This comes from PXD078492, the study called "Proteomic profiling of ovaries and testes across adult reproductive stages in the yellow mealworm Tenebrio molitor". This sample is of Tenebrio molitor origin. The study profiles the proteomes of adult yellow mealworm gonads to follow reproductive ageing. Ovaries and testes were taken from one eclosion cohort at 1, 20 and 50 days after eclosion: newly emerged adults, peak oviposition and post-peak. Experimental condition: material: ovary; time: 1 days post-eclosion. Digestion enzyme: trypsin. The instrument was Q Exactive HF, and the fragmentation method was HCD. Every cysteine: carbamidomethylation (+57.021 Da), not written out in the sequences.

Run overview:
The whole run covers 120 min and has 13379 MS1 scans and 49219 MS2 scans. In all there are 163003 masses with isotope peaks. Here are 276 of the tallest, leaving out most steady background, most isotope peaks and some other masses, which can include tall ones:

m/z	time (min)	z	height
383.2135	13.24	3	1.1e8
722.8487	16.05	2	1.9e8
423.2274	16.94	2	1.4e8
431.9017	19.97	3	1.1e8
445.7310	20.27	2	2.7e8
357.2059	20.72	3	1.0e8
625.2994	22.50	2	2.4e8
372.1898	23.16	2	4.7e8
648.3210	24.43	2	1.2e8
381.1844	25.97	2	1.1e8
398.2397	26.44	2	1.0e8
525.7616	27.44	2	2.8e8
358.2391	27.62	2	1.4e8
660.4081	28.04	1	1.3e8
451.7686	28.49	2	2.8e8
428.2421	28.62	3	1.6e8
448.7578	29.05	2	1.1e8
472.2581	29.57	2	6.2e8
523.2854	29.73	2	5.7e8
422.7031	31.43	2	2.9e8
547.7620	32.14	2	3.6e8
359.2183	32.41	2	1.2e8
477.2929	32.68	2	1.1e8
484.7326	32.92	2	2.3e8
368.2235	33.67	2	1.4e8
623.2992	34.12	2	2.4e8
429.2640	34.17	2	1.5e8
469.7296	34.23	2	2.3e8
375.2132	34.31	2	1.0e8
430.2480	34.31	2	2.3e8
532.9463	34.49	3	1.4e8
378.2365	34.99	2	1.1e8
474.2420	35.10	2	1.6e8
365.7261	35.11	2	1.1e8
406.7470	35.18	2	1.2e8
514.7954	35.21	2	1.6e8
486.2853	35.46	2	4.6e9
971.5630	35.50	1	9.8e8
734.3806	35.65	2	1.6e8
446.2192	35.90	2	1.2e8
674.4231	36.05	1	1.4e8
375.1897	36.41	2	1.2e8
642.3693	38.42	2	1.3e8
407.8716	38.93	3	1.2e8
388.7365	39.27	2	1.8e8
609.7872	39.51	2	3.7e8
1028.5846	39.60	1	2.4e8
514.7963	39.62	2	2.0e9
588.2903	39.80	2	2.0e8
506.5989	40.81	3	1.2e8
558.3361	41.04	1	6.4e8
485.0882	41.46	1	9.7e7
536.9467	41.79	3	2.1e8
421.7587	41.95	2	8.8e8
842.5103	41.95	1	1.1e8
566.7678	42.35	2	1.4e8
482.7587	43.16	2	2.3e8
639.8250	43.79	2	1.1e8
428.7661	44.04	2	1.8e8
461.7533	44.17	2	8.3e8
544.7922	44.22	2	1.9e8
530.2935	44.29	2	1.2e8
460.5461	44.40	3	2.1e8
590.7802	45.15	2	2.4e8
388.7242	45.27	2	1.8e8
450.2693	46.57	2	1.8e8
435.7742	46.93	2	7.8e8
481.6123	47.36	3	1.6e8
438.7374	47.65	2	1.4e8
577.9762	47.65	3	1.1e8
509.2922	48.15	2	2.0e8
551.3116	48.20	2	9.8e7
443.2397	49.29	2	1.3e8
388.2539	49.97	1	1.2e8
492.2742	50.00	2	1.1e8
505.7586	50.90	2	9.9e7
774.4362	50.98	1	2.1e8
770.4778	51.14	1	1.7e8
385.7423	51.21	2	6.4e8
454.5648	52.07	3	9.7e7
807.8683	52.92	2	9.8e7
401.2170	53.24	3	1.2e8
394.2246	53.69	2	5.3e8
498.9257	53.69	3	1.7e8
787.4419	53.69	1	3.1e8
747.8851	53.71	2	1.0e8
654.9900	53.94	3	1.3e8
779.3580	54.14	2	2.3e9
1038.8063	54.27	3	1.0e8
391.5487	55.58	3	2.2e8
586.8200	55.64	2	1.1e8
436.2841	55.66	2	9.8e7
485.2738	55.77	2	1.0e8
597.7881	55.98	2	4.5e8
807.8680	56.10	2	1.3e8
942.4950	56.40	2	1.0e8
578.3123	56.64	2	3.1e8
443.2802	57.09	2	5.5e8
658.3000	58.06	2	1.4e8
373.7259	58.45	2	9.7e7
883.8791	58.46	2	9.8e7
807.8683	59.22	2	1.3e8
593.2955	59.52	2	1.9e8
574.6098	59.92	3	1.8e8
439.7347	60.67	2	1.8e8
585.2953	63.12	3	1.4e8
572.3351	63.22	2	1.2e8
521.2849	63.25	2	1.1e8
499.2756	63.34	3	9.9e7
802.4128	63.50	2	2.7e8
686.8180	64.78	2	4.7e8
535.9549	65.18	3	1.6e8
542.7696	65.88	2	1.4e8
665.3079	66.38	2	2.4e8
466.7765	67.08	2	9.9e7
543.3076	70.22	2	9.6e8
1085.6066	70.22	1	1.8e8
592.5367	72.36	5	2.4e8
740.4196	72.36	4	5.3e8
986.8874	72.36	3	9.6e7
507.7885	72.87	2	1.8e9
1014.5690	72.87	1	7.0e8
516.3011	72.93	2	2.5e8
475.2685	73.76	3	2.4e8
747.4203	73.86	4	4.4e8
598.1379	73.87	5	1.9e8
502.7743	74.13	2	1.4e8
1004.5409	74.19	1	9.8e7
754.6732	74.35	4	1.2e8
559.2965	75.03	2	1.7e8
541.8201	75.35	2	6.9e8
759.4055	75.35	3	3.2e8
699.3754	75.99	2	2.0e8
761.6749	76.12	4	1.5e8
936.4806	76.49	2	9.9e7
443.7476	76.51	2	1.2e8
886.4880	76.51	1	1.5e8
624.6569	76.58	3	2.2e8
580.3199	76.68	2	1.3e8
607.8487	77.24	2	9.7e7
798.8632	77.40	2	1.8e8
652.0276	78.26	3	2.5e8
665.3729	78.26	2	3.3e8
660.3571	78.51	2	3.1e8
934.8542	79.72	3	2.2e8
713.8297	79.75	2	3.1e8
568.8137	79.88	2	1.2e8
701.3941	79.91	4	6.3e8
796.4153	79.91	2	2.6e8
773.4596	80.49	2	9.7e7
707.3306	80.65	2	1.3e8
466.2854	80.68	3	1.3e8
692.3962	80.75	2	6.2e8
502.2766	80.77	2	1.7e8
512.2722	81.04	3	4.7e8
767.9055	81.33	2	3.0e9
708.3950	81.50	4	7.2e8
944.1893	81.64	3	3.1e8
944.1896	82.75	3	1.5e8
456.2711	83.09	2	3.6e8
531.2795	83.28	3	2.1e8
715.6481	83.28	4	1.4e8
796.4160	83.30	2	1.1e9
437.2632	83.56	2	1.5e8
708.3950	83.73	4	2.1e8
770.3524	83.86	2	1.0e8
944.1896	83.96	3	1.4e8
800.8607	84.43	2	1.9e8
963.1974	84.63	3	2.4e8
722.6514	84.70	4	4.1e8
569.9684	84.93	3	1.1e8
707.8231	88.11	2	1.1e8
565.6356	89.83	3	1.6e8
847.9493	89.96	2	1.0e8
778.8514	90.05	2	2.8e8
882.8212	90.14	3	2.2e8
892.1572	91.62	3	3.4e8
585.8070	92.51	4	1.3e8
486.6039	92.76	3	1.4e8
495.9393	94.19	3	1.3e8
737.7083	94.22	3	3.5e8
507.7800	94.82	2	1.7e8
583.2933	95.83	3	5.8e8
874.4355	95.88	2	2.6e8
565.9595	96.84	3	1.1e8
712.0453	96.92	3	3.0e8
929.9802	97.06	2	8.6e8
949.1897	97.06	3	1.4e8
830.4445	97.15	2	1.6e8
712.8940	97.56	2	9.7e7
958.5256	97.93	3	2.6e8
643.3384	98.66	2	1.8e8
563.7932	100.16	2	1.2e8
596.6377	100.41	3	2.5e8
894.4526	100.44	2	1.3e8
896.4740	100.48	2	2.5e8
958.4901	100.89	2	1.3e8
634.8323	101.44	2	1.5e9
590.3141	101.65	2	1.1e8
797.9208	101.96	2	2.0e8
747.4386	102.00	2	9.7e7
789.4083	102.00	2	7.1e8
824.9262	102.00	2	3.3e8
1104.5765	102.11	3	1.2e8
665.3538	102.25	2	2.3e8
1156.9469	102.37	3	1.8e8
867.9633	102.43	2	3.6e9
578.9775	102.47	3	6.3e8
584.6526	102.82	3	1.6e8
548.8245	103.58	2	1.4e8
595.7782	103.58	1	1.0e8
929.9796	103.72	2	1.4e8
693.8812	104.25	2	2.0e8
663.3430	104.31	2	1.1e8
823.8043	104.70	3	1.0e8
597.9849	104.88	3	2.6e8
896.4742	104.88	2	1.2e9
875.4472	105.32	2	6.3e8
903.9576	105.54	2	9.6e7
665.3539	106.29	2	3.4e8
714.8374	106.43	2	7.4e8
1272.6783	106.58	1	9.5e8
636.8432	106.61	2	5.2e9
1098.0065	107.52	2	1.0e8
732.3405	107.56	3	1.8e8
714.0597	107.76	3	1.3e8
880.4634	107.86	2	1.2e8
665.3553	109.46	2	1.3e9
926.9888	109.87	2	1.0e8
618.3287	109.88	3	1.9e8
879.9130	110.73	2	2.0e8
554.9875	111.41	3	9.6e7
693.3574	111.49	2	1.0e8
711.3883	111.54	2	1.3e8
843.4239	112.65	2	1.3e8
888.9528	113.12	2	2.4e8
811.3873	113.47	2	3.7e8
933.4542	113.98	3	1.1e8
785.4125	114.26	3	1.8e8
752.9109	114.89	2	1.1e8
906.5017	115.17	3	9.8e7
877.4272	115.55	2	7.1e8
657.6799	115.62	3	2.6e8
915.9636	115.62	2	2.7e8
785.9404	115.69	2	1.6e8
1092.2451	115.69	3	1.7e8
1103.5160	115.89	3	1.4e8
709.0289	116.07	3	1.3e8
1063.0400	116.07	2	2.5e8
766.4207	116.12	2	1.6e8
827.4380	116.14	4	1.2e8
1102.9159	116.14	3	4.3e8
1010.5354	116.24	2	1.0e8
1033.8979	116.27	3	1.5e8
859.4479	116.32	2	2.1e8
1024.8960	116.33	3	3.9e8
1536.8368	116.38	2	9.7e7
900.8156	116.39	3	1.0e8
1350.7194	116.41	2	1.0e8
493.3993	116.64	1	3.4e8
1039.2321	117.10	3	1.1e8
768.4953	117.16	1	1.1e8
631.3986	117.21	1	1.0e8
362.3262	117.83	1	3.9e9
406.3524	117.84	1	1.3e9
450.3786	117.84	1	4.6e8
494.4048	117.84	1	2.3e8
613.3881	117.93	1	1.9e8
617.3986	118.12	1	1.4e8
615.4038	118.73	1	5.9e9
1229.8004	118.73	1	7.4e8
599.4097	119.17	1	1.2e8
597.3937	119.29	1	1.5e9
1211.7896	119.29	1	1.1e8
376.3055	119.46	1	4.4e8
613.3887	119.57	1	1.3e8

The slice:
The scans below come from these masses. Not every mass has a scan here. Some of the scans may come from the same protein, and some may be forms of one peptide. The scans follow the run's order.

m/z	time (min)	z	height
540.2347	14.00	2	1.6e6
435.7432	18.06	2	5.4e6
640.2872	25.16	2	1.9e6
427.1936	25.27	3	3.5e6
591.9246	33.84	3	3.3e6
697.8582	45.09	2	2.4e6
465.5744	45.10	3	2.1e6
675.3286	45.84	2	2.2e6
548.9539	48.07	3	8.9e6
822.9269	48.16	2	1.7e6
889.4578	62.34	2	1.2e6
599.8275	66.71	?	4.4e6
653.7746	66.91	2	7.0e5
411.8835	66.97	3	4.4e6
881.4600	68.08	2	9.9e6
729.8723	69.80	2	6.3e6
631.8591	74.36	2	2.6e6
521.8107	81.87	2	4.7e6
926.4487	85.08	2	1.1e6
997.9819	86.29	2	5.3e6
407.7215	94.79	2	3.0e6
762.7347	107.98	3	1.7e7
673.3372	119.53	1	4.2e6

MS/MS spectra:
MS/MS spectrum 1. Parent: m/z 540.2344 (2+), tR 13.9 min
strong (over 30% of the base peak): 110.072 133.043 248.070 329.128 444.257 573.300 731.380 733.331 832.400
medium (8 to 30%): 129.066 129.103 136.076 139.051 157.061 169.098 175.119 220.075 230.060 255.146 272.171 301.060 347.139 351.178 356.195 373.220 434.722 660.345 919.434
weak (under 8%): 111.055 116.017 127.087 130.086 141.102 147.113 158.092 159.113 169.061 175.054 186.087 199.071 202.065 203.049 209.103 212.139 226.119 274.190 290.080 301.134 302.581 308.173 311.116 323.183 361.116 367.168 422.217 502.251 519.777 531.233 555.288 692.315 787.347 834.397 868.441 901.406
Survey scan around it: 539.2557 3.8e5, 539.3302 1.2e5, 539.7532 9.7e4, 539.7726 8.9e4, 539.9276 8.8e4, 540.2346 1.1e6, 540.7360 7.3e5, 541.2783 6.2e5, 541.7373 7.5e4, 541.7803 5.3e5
Proposed peptide: CSVCEAPTR (98%)
From: Eukaryotic translation initiation factor 3 subunit H (GEV33_011822, A0A8J6HAS0)
Assignments:
733.331  y6
832.400  y7
444.257  y4
133.043  a1
573.300  y5
329.128  b3-H2O
248.070  b2
220.075  a2
373.220  y3
230.060  b2-H2O
175.119  y1
919.434  y8
347.139  b3
356.195  y3-NH3
169.098  internal-AP
367.168  y6++
141.102  internal-AP-CO
290.080  internal-CE
531.233  precursor-H2O++
158.092  y1-NH3
555.288  y5-H2O
361.116  internal-CEA

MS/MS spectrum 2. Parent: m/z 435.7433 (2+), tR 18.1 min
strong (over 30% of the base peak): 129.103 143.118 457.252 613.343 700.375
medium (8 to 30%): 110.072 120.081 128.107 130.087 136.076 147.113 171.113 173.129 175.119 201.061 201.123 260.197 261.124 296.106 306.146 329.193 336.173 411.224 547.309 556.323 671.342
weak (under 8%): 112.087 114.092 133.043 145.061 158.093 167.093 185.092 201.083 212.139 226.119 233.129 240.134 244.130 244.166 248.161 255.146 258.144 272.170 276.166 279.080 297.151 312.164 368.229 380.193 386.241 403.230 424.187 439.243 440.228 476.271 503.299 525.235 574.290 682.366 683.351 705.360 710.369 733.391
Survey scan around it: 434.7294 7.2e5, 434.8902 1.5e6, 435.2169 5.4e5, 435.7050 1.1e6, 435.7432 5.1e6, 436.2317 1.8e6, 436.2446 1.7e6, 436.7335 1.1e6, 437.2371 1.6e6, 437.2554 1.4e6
Proposed peptide: GLSGVQGPR (99%)
From: Eukaryotic translation initiation factor 3 subunit H (GEV33_011822, A0A8J6HAS0)
Assignments:
700.375  y7
143.118  a2
457.252  y4
613.343  y6
171.113  b2
329.193  y3
175.119  y1
173.129  internal-LS-CO
556.323  y5
201.123  internal-LS
440.228  y4-NH3
226.119  internal-SGV-H2O
258.144  b3
312.164  y3-NH3
272.170  y2
240.134  b3-H2O
255.146  y2-NH3
683.351  y7-NH3
682.366  y7-H2O
244.130  internal-SGV
158.093  y1-NH3
145.061  internal-SG
439.243  y4-H2O
112.087  immonium R-NH3

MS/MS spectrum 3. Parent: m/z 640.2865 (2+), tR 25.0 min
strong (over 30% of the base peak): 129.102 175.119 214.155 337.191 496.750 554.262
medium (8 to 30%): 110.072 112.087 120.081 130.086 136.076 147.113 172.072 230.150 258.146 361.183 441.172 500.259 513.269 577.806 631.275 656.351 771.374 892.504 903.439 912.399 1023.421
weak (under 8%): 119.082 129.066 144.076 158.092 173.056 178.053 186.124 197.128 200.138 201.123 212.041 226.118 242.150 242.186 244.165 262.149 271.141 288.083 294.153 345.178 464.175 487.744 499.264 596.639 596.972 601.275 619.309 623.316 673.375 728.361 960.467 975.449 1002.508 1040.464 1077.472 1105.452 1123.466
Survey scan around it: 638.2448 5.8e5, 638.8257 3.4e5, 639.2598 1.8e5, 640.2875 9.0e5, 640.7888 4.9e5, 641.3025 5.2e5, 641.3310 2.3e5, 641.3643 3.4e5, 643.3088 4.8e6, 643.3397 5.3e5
Proposed peptide: GDDGFDGVRGER (90%)
From: Eukaryotic translation initiation factor 3 subunit H (GEV33_011822, A0A8J6HAS0)
Assignments:
337.191  y6++
496.750  y9++
554.262  y10++
175.119  y1
771.374  y7-NH3
656.351  y6-NH3
120.081  immonium F
112.087  immonium R-NH3
361.183  y3
500.259  y4-NH3
173.056  b2
1105.452  b11
158.092  y1-NH3
288.083  b3
673.375  y6
487.744  y9-H2O++

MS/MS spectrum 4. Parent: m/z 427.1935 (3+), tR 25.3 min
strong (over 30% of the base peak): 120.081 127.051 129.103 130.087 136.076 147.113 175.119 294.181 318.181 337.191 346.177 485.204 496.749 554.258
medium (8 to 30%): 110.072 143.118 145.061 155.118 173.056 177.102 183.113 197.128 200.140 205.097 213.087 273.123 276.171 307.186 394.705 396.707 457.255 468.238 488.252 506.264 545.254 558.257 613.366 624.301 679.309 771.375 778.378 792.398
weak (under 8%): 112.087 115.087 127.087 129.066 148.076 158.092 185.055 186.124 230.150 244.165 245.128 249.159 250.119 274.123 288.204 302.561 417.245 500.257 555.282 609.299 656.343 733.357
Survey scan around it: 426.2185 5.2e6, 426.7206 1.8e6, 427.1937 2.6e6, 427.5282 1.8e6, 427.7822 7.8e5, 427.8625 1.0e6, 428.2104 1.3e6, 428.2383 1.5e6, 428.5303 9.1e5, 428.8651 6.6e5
Same neutral mass as scan 3, in a different charge state and at about the same time. Shared peaks include scan 3's b2, y1, y6++, y9++ and y10++.
Proposed peptide: GDDGFDGVRGER (99%)
From: Eukaryotic translation initiation factor 3 subunit H (GEV33_011822, A0A8J6HAS0)
Assignments:
337.191  y6++
496.749  y9++
120.081  immonium F
554.258  y10++
175.119  y1
173.056  b2
145.061  a2
394.705  y7++
771.375  y7-NH3
468.238  y8++
545.254  y10-H2O++
656.343  y6-NH3
500.257  y4-NH3
158.092  y1-NH3
112.087  immonium R-NH3

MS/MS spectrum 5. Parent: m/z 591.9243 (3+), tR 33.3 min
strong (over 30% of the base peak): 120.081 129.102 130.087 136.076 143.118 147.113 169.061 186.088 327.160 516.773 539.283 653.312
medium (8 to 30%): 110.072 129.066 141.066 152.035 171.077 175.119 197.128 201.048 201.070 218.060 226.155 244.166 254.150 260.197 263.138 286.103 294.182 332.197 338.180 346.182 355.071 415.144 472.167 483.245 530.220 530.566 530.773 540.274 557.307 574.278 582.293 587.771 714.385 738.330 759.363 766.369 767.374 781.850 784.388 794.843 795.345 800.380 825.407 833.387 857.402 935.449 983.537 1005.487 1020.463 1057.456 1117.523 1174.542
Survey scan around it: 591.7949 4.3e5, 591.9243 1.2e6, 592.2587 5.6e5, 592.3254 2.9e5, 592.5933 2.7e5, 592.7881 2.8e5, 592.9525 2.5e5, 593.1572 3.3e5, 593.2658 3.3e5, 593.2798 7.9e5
Proposed peptide: GQP(ox)GDEGPYGFP(ox)GHNGR (75%)
From: Eukaryotic translation initiation factor 3 subunit H (GEV33_011822, A0A8J6HAS0), if the peptide is right
Assignments:
653.312  y6
120.081  immonium F
136.076  immonium Y
186.088  b2
327.160  y6++
169.061  b2-NH3
175.119  y1
857.402  y8
286.103  internal-P(ox)GD
795.345  y15++ isotope
110.072  immonium H
1174.542  y11
794.843  y15++
1117.523  y10
800.380  y7
346.182  y3
472.167  internal-P(ox)GDEG
415.144  internal-P(ox)GDE
483.245  y4
1020.463  y9
587.771  y11++

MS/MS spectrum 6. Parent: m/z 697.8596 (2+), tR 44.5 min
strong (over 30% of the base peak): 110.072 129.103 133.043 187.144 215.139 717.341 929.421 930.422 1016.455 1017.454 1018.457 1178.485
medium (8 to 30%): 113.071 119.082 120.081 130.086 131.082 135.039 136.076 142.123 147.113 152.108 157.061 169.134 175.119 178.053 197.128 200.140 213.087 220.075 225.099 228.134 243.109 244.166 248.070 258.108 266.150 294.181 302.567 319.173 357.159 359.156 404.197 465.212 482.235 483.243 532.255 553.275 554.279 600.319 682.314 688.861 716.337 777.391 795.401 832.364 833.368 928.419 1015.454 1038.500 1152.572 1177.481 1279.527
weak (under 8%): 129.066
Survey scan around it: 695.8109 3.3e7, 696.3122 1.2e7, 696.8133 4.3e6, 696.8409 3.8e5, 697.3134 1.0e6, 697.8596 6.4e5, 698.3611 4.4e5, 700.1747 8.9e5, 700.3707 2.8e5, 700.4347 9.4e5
Proposed peptide: HSQSELIPVCPK (90%)
From: Eukaryotic translation initiation factor 3 subunit H (GEV33_011822, A0A8J6HAS0)
Assignments:
133.043  immonium C(cam)
129.103  y1-H2O
110.072  immonium H
600.319  y5
147.113  y1
244.166  y2
795.401  b7
225.099  b2
682.314  b6
130.086  y1-NH3
404.197  y3
688.861  precursor-H2O++
777.391  b7-H2O

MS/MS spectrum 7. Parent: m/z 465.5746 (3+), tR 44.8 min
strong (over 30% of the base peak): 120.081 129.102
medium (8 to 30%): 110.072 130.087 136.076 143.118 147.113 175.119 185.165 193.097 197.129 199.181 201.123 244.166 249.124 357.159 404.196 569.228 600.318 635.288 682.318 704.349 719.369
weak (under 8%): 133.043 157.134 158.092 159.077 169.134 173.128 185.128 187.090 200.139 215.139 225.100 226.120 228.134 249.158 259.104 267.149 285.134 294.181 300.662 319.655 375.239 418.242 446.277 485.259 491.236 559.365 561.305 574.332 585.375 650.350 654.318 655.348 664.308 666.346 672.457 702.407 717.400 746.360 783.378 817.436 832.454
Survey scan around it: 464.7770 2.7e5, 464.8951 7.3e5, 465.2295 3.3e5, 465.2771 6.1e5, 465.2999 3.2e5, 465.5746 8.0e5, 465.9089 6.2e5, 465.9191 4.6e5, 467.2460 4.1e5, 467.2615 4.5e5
The same neutral mass as scan 6, at another charge and at about the same time. Recurring here: scan 6's b2, b6, y1, y2, y3 and y5.
Proposed peptide: HSQSELIPVCPK (99%)
From: Eukaryotic translation initiation factor 3 subunit H (GEV33_011822, A0A8J6HAS0)
Assignments:
129.102  y1-H2O
600.318  y5
110.072  immonium H
147.113  y1
682.318  b6
569.228  b5
244.166  y2
130.087  y1-NH3
357.159  internal-PVC
404.196  y3
300.662  y5++
133.043  immonium C(cam)
654.318  a6
664.308  b6-H2O
225.100  b2

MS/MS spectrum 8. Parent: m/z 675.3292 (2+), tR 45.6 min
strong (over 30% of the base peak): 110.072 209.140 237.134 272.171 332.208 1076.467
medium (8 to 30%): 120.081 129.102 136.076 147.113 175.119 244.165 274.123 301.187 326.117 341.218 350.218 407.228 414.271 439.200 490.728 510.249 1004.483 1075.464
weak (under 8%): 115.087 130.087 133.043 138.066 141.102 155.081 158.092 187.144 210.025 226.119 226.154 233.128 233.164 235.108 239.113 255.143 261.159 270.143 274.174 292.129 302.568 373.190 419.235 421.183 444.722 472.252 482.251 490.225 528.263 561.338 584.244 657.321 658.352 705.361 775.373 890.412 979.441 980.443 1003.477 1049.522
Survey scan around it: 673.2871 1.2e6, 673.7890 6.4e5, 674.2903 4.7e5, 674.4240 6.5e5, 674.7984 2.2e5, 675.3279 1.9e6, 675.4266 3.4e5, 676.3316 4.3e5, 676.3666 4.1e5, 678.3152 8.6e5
Proposed peptide: no reliable match

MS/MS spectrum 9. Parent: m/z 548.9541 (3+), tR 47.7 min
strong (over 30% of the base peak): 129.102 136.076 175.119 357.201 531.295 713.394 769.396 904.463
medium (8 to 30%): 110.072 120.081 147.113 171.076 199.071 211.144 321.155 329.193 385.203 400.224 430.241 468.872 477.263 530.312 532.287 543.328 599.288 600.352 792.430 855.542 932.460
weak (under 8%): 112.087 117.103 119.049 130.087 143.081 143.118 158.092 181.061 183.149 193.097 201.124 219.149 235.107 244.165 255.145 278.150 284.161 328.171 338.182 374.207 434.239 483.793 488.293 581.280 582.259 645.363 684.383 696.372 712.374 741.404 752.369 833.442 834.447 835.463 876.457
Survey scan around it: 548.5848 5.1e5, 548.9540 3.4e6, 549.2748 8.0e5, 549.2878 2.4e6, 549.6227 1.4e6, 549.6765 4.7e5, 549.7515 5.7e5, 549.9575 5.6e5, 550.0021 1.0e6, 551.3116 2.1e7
Proposed peptide: NGRP(ox)GTIGYP(ox)GLTGPR (70%)
From: Eukaryotic translation initiation factor 3 subunit H (GEV33_011822, A0A8J6HAS0), if the peptide is right
Assignments:
713.394  y7
136.076  immonium Y
357.201  y7++
769.396  b8
175.119  y1
904.463  a9
600.352  y6
430.241  y4
932.460  b9
171.076  internal-P(ox)G
599.288  b6
543.328  y5
329.193  y3
385.203  b8++
712.374  b7
143.081  internal-P(ox)G-CO
741.404  a8
684.383  a7
581.280  b6-H2O
328.171  b3
158.092  y1-NH3
696.372  y7-NH3
752.369  b8-NH3
284.161  internal-P(ox)GL
876.457  y8
255.145  y2-NH3
112.087  immonium R-NH3
582.259  b6-NH3

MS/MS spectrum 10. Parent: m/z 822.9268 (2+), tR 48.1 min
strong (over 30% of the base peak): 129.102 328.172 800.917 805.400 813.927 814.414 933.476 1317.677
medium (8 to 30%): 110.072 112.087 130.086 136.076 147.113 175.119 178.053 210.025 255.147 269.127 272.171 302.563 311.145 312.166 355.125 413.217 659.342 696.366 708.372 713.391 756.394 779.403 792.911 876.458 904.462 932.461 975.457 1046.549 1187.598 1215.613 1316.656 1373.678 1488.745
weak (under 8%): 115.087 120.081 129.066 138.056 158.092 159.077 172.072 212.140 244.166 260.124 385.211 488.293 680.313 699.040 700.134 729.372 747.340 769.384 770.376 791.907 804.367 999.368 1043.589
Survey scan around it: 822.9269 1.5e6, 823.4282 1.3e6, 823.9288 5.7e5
Proposed peptide: NGRP(ox)GTIGYP(ox)GLTGPR (75%)
From: Eukaryotic translation initiation factor 3 subunit H (GEV33_011822, A0A8J6HAS0), if the peptide is right
Assignments:
814.414  precursor-NH3++
1317.677  y13
328.172  b3
813.927  precursor-H2O++
933.476  y9
312.166  y3-NH3
932.461  b9
713.391  y7
175.119  y1
311.145  b3-NH3
255.147  y2-NH3
136.076  immonium Y
1316.656  b13
1373.678  b14
1215.613  b12
696.366  y7-NH3
413.217  y4-NH3
659.342  y13++
1187.598  y12-NH3
876.458  y8
904.462  a9
112.087  immonium R-NH3
1046.549  y10
272.171  y2
172.072  b2
158.092  y1-NH3
159.077  internal-GT
769.384  b8
385.211  internal-P(ox)GTI

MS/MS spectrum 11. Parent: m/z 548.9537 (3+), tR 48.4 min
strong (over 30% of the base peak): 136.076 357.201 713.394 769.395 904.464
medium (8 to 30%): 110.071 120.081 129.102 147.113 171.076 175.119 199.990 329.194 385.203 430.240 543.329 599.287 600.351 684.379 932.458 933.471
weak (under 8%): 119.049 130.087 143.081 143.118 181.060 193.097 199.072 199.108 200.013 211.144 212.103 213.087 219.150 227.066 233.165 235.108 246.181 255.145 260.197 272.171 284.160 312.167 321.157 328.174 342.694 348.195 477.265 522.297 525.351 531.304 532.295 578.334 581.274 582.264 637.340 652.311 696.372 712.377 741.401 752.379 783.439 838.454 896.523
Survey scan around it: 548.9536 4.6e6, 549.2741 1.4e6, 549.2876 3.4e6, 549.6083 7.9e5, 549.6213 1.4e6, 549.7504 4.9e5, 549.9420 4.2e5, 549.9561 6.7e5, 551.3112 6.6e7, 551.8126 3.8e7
Proposed peptide: NGRP(ox)GTIGYP(ox)GLTGPR (70%)
From: Eukaryotic translation initiation factor 3 subunit H (GEV33_011822, A0A8J6HAS0), if the peptide is right
Assignments:
713.394  y7
136.076  immonium Y
769.395  b8
357.201  y7++
904.464  a9
600.351  y6
430.240  y4
933.471  y9
932.458  b9
175.119  y1
171.076  internal-P(ox)G
599.287  b6
329.194  y3
543.329  y5
684.379  a7
385.203  b8++
741.401  a8
581.274  b6-H2O
284.160  internal-P(ox)GL
143.081  internal-P(ox)G-CO
712.377  b7
696.372  y7-NH3
328.174  b3
752.379  b8-NH3
348.195  y7-H2O++
272.171  y2
255.145  y2-NH3
582.264  b6-NH3
312.167  y3-NH3

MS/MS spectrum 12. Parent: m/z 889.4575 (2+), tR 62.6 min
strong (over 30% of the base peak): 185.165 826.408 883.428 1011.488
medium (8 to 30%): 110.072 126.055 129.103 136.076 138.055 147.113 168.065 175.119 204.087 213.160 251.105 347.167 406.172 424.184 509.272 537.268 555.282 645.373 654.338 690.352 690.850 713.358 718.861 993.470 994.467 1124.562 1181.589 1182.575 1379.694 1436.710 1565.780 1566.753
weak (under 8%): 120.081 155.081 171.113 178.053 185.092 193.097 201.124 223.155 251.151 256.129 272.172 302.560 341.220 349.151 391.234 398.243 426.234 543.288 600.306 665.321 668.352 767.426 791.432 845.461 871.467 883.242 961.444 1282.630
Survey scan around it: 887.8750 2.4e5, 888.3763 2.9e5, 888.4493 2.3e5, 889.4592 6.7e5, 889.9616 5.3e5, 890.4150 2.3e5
Proposed peptide: IVEGPTGIQGP(ox)P(ox)GPVGDR (90%)
From: Eukaryotic translation initiation factor 3 subunit H (GEV33_011822, A0A8J6HAS0)
Assignments:
883.428  y9
1011.488  y10
826.408  y8
185.165  a2
1181.589  y12
994.467  y10-NH3
175.119  y1
213.160  b2
690.850  y14++ isotope
1379.694  y14
718.861  y15++
1436.710  y15
347.167  y3
537.268  internal-P(ox)P(ox)GPVG
1565.780  y16
690.352  y14++
1124.562  y11
713.358  y7
654.338  b7
993.470  y10-H2O
256.129  internal-GPT
1282.630  y13
543.288  y5
600.306  y6
171.113  internal-GI
767.426  b8
155.081  internal-GP

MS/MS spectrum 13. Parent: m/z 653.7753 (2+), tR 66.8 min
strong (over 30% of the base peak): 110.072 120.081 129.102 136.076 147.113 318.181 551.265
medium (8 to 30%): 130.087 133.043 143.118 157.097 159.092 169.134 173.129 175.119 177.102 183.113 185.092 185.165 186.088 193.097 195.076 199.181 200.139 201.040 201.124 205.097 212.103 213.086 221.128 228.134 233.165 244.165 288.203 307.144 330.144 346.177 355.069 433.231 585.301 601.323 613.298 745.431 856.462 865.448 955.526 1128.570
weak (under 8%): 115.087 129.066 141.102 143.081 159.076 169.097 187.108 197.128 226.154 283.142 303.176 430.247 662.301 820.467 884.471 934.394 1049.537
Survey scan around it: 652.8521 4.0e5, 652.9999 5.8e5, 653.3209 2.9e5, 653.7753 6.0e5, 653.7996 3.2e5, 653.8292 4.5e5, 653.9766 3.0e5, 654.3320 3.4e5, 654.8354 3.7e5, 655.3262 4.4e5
Proposed peptide: FGGSDYEPFCK (90%)
From: Spaetzle domain-containing protein (GEV33_003516, A0A8J6LF98)
Assignments:
129.102  y1-H2O
120.081  immonium F
136.076  immonium Y
551.265  y4
147.113  y1
130.087  y1-NH3
205.097  b2
307.144  y2
177.102  a2
133.043  immonium C(cam)
662.301  y5-H2O

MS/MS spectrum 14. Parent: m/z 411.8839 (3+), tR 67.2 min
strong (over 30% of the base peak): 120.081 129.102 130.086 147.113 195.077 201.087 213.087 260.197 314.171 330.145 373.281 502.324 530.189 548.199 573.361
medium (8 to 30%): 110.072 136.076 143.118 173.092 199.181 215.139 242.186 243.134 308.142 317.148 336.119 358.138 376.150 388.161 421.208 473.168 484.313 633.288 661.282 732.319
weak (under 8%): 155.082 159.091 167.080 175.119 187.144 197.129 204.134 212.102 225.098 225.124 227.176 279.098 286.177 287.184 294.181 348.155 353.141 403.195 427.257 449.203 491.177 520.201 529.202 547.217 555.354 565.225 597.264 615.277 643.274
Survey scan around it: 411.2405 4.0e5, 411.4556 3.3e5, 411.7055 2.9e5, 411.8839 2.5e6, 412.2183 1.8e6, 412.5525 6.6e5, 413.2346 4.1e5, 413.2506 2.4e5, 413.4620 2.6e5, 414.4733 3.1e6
Proposed peptide: EGEFTPEALLK (35%); else EGEFTPAELLK (15%)
From: Eukaryotic translation initiation factor 3 subunit H (GEV33_011822, A0A8J6HAS0), if the peptide is right
Assignments under the best match:
147.113  y1
573.361  y5
260.197  y2
129.102  y1-H2O
373.281  y3
130.086  y1-NH3
314.171  internal-EAL
120.081  immonium F
661.282  b6
633.288  a6
242.186  y2-H2O
555.354  y5-H2O
643.274  b6-H2O
287.184  y5++
187.144  y3++
427.257  internal-EALL

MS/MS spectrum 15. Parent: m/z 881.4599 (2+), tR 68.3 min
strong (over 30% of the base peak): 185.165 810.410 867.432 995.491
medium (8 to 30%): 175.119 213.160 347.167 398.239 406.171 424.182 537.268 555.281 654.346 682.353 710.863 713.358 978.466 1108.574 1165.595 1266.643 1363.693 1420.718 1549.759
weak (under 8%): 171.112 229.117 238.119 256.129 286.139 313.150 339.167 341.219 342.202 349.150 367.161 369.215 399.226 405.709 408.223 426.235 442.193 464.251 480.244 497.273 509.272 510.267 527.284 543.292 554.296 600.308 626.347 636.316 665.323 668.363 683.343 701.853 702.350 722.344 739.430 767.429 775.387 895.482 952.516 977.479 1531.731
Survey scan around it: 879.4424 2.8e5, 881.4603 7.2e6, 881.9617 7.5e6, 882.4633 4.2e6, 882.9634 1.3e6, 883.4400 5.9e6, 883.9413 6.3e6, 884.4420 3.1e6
Compared with scan 12, this peptide measures about 16.00 Da lighter. Shared peaks include that scan's b2, b7, b8, y1, y3, y5, y6 and y7. Moved by the same mass: that scan's y8 to 810.410, y9 to 867.432, y10 to 995.491, y11 to 1108.574, y12 to 1165.595.
Proposed peptide: IVEGPTGIQGPP(ox)GPVGDR (90%)
From: Eukaryotic translation initiation factor 3 subunit H (GEV33_011822, A0A8J6HAS0)
Assignments:
867.432  y9
995.491  y10
810.410  y8
185.165  a2
1165.595  y12
978.466  y10-NH3
213.160  b2
347.167  y3
1363.693  y14
682.353  y14++
710.863  y15++
713.358  y7
1420.718  y15
1108.574  y11
175.119  y1
1549.759  y16
654.346  b7
1266.643  y13
543.292  y5
977.479  y10-H2O
256.129  internal-GPT
554.296  internal-PTGIQG
600.308  y6
767.429  b8
171.112  internal-GI
775.387  y16++
369.215  internal-PTGI
238.119  internal-GPT-H2O
497.273  internal-PTGIQ
702.350  y15-NH3++
952.516  b10
342.202  b3
286.139  internal-VEG
895.482  b9
229.117  internal-VE
399.226  b4
313.150  internal-GPTG
701.853  y15-H2O++
626.347  a7
464.251  internal-PP(ox)GPV
739.430  a8

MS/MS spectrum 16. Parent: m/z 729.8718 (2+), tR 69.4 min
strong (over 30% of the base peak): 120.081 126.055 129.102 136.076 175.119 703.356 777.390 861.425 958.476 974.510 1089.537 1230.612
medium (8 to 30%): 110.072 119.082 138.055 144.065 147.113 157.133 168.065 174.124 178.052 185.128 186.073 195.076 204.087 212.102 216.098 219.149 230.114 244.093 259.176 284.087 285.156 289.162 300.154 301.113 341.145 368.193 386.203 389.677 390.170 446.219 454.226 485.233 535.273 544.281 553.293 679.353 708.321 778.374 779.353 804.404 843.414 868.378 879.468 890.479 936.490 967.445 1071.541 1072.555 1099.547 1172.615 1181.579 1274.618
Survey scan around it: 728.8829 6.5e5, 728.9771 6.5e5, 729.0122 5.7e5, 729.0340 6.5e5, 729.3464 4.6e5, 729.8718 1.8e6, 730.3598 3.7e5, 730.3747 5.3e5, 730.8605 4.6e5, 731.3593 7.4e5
Proposed peptide: ALGQDLGTPASCLR (99%)
From: Eukaryotic translation initiation factor 3 subunit H (GEV33_011822, A0A8J6HAS0)
Assignments:
861.425  y8
703.356  y6
1089.537  y10
974.510  y9
175.119  y1
157.133  a2
185.128  b2
301.113  internal-GQD
804.404  y7
1274.618  y12
843.414  y8-H2O
485.233  b5

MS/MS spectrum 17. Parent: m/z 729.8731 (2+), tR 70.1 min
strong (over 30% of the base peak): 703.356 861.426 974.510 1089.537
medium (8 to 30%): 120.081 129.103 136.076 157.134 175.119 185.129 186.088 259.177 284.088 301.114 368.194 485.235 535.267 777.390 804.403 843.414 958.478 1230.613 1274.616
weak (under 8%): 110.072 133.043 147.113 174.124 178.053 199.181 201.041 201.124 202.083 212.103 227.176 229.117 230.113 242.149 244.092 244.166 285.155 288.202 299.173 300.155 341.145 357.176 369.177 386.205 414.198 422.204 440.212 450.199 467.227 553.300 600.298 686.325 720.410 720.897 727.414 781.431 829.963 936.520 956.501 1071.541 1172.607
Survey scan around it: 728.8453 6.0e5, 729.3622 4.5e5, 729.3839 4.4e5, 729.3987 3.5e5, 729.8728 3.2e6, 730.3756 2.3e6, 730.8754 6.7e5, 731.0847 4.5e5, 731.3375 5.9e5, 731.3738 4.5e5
Same precursor as scan 16. Shared peaks include scan 16's b5, y1, y6, y7, y8, y9, y10 and y12.
Proposed peptide: ALGQDLGTPASCLR (99%)
From: Eukaryotic translation initiation factor 3 subunit H (GEV33_011822, A0A8J6HAS0)
Assignments:
703.356  y6
861.426  y8
974.510  y9
1089.537  y10
157.134  a2
185.129  b2
301.114  internal-GQD
175.119  y1
804.403  y7
1274.616  y12
186.088  internal-GQ
843.414  y8-H2O
535.267  y4
485.235  b5
414.198  internal-LGQD
288.202  y2
244.092  internal-QD
467.227  b5-H2O
686.325  y6-NH3
242.149  b3
299.173  internal-LGQ
229.117  internal-DL
201.124  internal-DL-CO
133.043  immonium C(cam)
956.501  y9-H2O
357.176  internal-QDL
600.298  y11-H2O++

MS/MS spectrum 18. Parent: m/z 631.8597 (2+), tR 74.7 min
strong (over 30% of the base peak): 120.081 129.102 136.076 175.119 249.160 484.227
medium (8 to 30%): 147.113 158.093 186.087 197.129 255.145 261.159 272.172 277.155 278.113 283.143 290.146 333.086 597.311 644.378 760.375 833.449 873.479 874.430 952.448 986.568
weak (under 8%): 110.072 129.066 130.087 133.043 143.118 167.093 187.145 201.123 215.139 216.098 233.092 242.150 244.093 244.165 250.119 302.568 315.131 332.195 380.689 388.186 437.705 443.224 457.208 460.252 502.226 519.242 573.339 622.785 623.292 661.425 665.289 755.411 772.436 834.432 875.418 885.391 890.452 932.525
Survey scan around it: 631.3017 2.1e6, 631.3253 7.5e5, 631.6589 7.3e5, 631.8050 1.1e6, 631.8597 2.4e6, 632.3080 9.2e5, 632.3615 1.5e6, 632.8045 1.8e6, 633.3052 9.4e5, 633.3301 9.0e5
Proposed peptide: LYITQALQNAK (99%)
From: Eukaryotic translation initiation factor 3 subunit H (GEV33_011822, A0A8J6HAS0)
Assignments:
136.076  immonium Y
249.160  a2
129.102  y1-H2O
277.155  b2
873.479  y8
986.568  y9
147.113  y1
644.378  y6
130.087  y1-NH3
573.339  y5
772.436  y7
443.224  y4-NH3
460.252  y4
332.195  y3
201.123  y2-NH3
755.411  y7-NH3

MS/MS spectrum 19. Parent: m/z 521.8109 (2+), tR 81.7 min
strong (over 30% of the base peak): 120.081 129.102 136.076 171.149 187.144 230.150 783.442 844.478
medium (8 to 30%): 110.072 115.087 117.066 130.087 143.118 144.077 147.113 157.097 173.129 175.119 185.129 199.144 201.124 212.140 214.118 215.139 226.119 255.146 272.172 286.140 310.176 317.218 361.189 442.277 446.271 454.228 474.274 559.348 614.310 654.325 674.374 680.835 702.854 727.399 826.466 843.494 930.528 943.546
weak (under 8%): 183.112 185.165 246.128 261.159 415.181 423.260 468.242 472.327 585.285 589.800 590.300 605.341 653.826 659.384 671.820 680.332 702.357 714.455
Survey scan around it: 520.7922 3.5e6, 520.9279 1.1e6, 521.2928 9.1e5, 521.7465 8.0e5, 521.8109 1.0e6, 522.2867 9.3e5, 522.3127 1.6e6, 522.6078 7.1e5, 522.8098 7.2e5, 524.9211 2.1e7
Proposed peptide: VVGIDLEGIK (99%)
From: Pro-resilin (GEV33_009339, A0A8J6HEZ4)
Assignments:
171.149  a2
844.478  y8
129.102  y1-H2O
199.144  b2
826.466  y8-H2O
147.113  y1
317.218  y3
674.374  y6
130.087  y1-NH3
943.546  y9
559.348  y5
286.140  internal-GID
415.181  internal-DLEG

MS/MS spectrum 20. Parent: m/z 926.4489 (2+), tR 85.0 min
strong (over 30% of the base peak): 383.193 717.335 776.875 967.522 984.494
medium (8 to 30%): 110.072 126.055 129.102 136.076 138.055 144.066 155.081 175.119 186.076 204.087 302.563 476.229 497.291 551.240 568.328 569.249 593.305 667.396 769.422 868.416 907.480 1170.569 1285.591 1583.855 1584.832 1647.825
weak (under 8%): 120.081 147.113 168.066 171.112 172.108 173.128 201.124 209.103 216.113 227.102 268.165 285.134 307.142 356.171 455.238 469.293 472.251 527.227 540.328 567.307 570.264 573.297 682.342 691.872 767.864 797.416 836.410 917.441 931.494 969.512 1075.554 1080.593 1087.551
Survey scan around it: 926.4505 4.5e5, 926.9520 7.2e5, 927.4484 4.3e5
Proposed peptide: LGEPGLDGEPGLP(ox)GAP(ox)GMR (35%)
From: Eukaryotic translation initiation factor 3 subunit H (GEV33_011822, A0A8J6HAS0), if the peptide is right
Assignments:
984.494  y10
717.335  y7
776.875  y16++
383.193  internal-PGLD
1285.591  y13
476.229  y4
175.119  y1
268.165  internal-PGL
171.112  b2
682.342  b7
767.864  y16-H2O++
917.441  precursor-H2O++

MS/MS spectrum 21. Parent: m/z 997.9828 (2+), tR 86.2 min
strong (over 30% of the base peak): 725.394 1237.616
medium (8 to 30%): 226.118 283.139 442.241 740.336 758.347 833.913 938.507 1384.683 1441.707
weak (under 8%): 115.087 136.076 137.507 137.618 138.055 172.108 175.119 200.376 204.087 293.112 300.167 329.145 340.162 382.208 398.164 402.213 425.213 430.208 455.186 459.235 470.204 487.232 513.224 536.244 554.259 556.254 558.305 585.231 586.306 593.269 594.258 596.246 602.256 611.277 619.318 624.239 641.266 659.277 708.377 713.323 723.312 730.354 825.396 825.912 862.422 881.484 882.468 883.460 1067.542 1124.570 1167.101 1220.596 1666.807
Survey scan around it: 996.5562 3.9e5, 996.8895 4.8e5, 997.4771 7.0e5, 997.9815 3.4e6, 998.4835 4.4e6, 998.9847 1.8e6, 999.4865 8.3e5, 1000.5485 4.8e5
Proposed peptide: GDVGPQGFP(ox)GEGGVP(ox)GLP(ox)GPR (70%)
From: Eukaryotic translation initiation factor 3 subunit H (GEV33_011822, A0A8J6HAS0), if the peptide is right
Assignments:
1237.616  y13
725.394  y7
442.241  y4
1441.707  y15
938.507  y10
758.347  b8
740.336  b8-H2O
226.118  internal-PQ
283.139  internal-GPQ
833.913  y17++
1384.683  y14
1124.570  y12
430.208  internal-PQGF
730.354  a8
611.277  b7
881.484  y9
862.422  y18++
554.259  b6
382.208  internal-VGPQ
340.162  internal-GPQG
593.269  b7-H2O
425.213  y4-NH3
619.318  y13++
175.119  y1
1067.542  y11
536.244  b6-H2O
825.396  y17-NH3++
1220.596  y13-NH3
594.258  b7-NH3
329.145  b4
1666.807  y17

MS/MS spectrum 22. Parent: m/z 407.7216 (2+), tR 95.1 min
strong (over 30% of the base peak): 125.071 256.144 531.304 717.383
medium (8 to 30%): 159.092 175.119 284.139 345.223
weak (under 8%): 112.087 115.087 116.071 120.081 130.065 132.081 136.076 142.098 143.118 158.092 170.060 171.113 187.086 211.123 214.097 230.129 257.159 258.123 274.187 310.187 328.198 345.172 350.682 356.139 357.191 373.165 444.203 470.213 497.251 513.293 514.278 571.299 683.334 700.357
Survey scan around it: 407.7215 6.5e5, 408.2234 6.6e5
Proposed peptide: none found

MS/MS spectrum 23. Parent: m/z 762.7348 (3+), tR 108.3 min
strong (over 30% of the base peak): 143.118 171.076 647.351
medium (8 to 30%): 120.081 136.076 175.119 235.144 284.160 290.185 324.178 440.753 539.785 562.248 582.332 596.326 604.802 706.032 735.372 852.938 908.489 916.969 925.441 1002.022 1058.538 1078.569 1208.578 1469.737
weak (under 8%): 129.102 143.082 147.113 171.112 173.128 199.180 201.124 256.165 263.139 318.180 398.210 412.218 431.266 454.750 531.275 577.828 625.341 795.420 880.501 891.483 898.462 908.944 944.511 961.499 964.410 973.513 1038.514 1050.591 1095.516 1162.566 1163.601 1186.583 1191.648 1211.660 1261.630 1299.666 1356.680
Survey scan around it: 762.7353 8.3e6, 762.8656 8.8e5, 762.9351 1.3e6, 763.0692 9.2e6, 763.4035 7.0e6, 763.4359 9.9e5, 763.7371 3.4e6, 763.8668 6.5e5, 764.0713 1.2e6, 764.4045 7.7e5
Proposed peptide: GIP(ox)GLQGRP(ox)GLP(ox)GIYDPFLDR (75%)
From: Eukaryotic translation initiation factor 3 subunit H (GEV33_011822, A0A8J6HAS0), if the peptide is right
Assignments:
647.351  y5
143.118  a2
171.076  internal-P(ox)G
1058.538  y19++
908.489  b9
925.441  y7
706.032  y19+++
175.119  y1
284.160  b3
852.938  y15++
136.076  immonium Y
1002.022  y18++
120.081  immonium F
916.969  y16++
604.802  y10++
562.248  internal-P(ox)GIYD
324.178  y5++
596.326  b12++
454.750  b9++
973.513  y17++
143.082  internal-P(ox)G-CO
880.501  a9
256.165  a3
625.341  internal-P(ox)GLQGR
171.112  b2
1191.648  b12
412.218  internal-P(ox)GLQ
1038.514  y8

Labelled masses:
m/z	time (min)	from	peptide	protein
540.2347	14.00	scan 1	CSVCEAPTR	Eukaryotic translation initiation factor 3 subunit H (A0A8J6HAS0)
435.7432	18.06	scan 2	GLSGVQGPR	Eukaryotic translation initiation factor 3 subunit H (A0A8J6HAS0)
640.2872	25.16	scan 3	GDDGFDGVRGER	Eukaryotic translation initiation factor 3 subunit H (A0A8J6HAS0)
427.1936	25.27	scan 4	GDDGFDGVRGER	Eukaryotic translation initiation factor 3 subunit H (A0A8J6HAS0)
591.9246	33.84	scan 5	GQP(ox)GDEGPYGFP(ox)GHNGR (uncertain)	Eukaryotic translation initiation factor 3 subunit H (A0A8J6HAS0), if the peptide is right
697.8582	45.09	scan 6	HSQSELIPVCPK	Eukaryotic translation initiation factor 3 subunit H (A0A8J6HAS0)
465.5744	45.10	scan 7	HSQSELIPVCPK	Eukaryotic translation initiation factor 3 subunit H (A0A8J6HAS0)
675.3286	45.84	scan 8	unknown	-
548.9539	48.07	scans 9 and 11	NGRP(ox)GTIGYP(ox)GLTGPR (uncertain)	Eukaryotic translation initiation factor 3 subunit H (A0A8J6HAS0), if the peptide is right
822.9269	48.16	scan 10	NGRP(ox)GTIGYP(ox)GLTGPR (uncertain)	Eukaryotic translation initiation factor 3 subunit H (A0A8J6HAS0), if the peptide is right
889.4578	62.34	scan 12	IVEGPTGIQGP(ox)P(ox)GPVGDR	Eukaryotic translation initiation factor 3 subunit H (A0A8J6HAS0)
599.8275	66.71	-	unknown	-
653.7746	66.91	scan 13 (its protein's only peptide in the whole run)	FGGSDYEPFCK	Spaetzle domain-containing protein (A0A8J6LF98) (rests on one peptide)
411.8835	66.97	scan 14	EGEFTPEALLK (only a guess)	Eukaryotic translation initiation factor 3 subunit H (A0A8J6HAS0), if the peptide is right
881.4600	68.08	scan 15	IVEGPTGIQGPP(ox)GPVGDR	Eukaryotic translation initiation factor 3 subunit H (A0A8J6HAS0)
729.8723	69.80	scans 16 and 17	ALGQDLGTPASCLR	Eukaryotic translation initiation factor 3 subunit H (A0A8J6HAS0)
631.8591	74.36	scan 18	LYITQALQNAK	Eukaryotic translation initiation factor 3 subunit H (A0A8J6HAS0)
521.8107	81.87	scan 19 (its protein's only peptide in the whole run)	VVGIDLEGIK	Pro-resilin (A0A8J6HEZ4) (rests on one peptide)
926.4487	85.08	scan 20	LGEPGLDGEPGLP(ox)GAP(ox)GMR (only a guess)	Eukaryotic translation initiation factor 3 subunit H (A0A8J6HAS0), if the peptide is right
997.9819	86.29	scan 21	GDVGPQGFP(ox)GEGGVP(ox)GLP(ox)GPR (uncertain)	Eukaryotic translation initiation factor 3 subunit H (A0A8J6HAS0), if the peptide is right
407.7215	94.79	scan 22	unknown	-
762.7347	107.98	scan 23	GIP(ox)GLQGRP(ox)GLP(ox)GIYDPFLDR (uncertain)	Eukaryotic translation initiation factor 3 subunit H (A0A8J6HAS0), if the peptide is right
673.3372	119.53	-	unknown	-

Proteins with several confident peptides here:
- Scans 1, 2, 3, 4, 6, 7, 12, 15, 16, 17 and 18: 7 peptides of Eukaryotic translation initiation factor 3 subunit H (GEV33_011822, A0A8J6HAS0). These scans cover residues 884-901, 1614-1625, 2012-2020, 2046-2057, 2077-2090, 2143-2151 and 2703-2713 of its 2719 residues. Scans 5, 9, 10, 11, 14, 20, 21 and 23 may belong here too.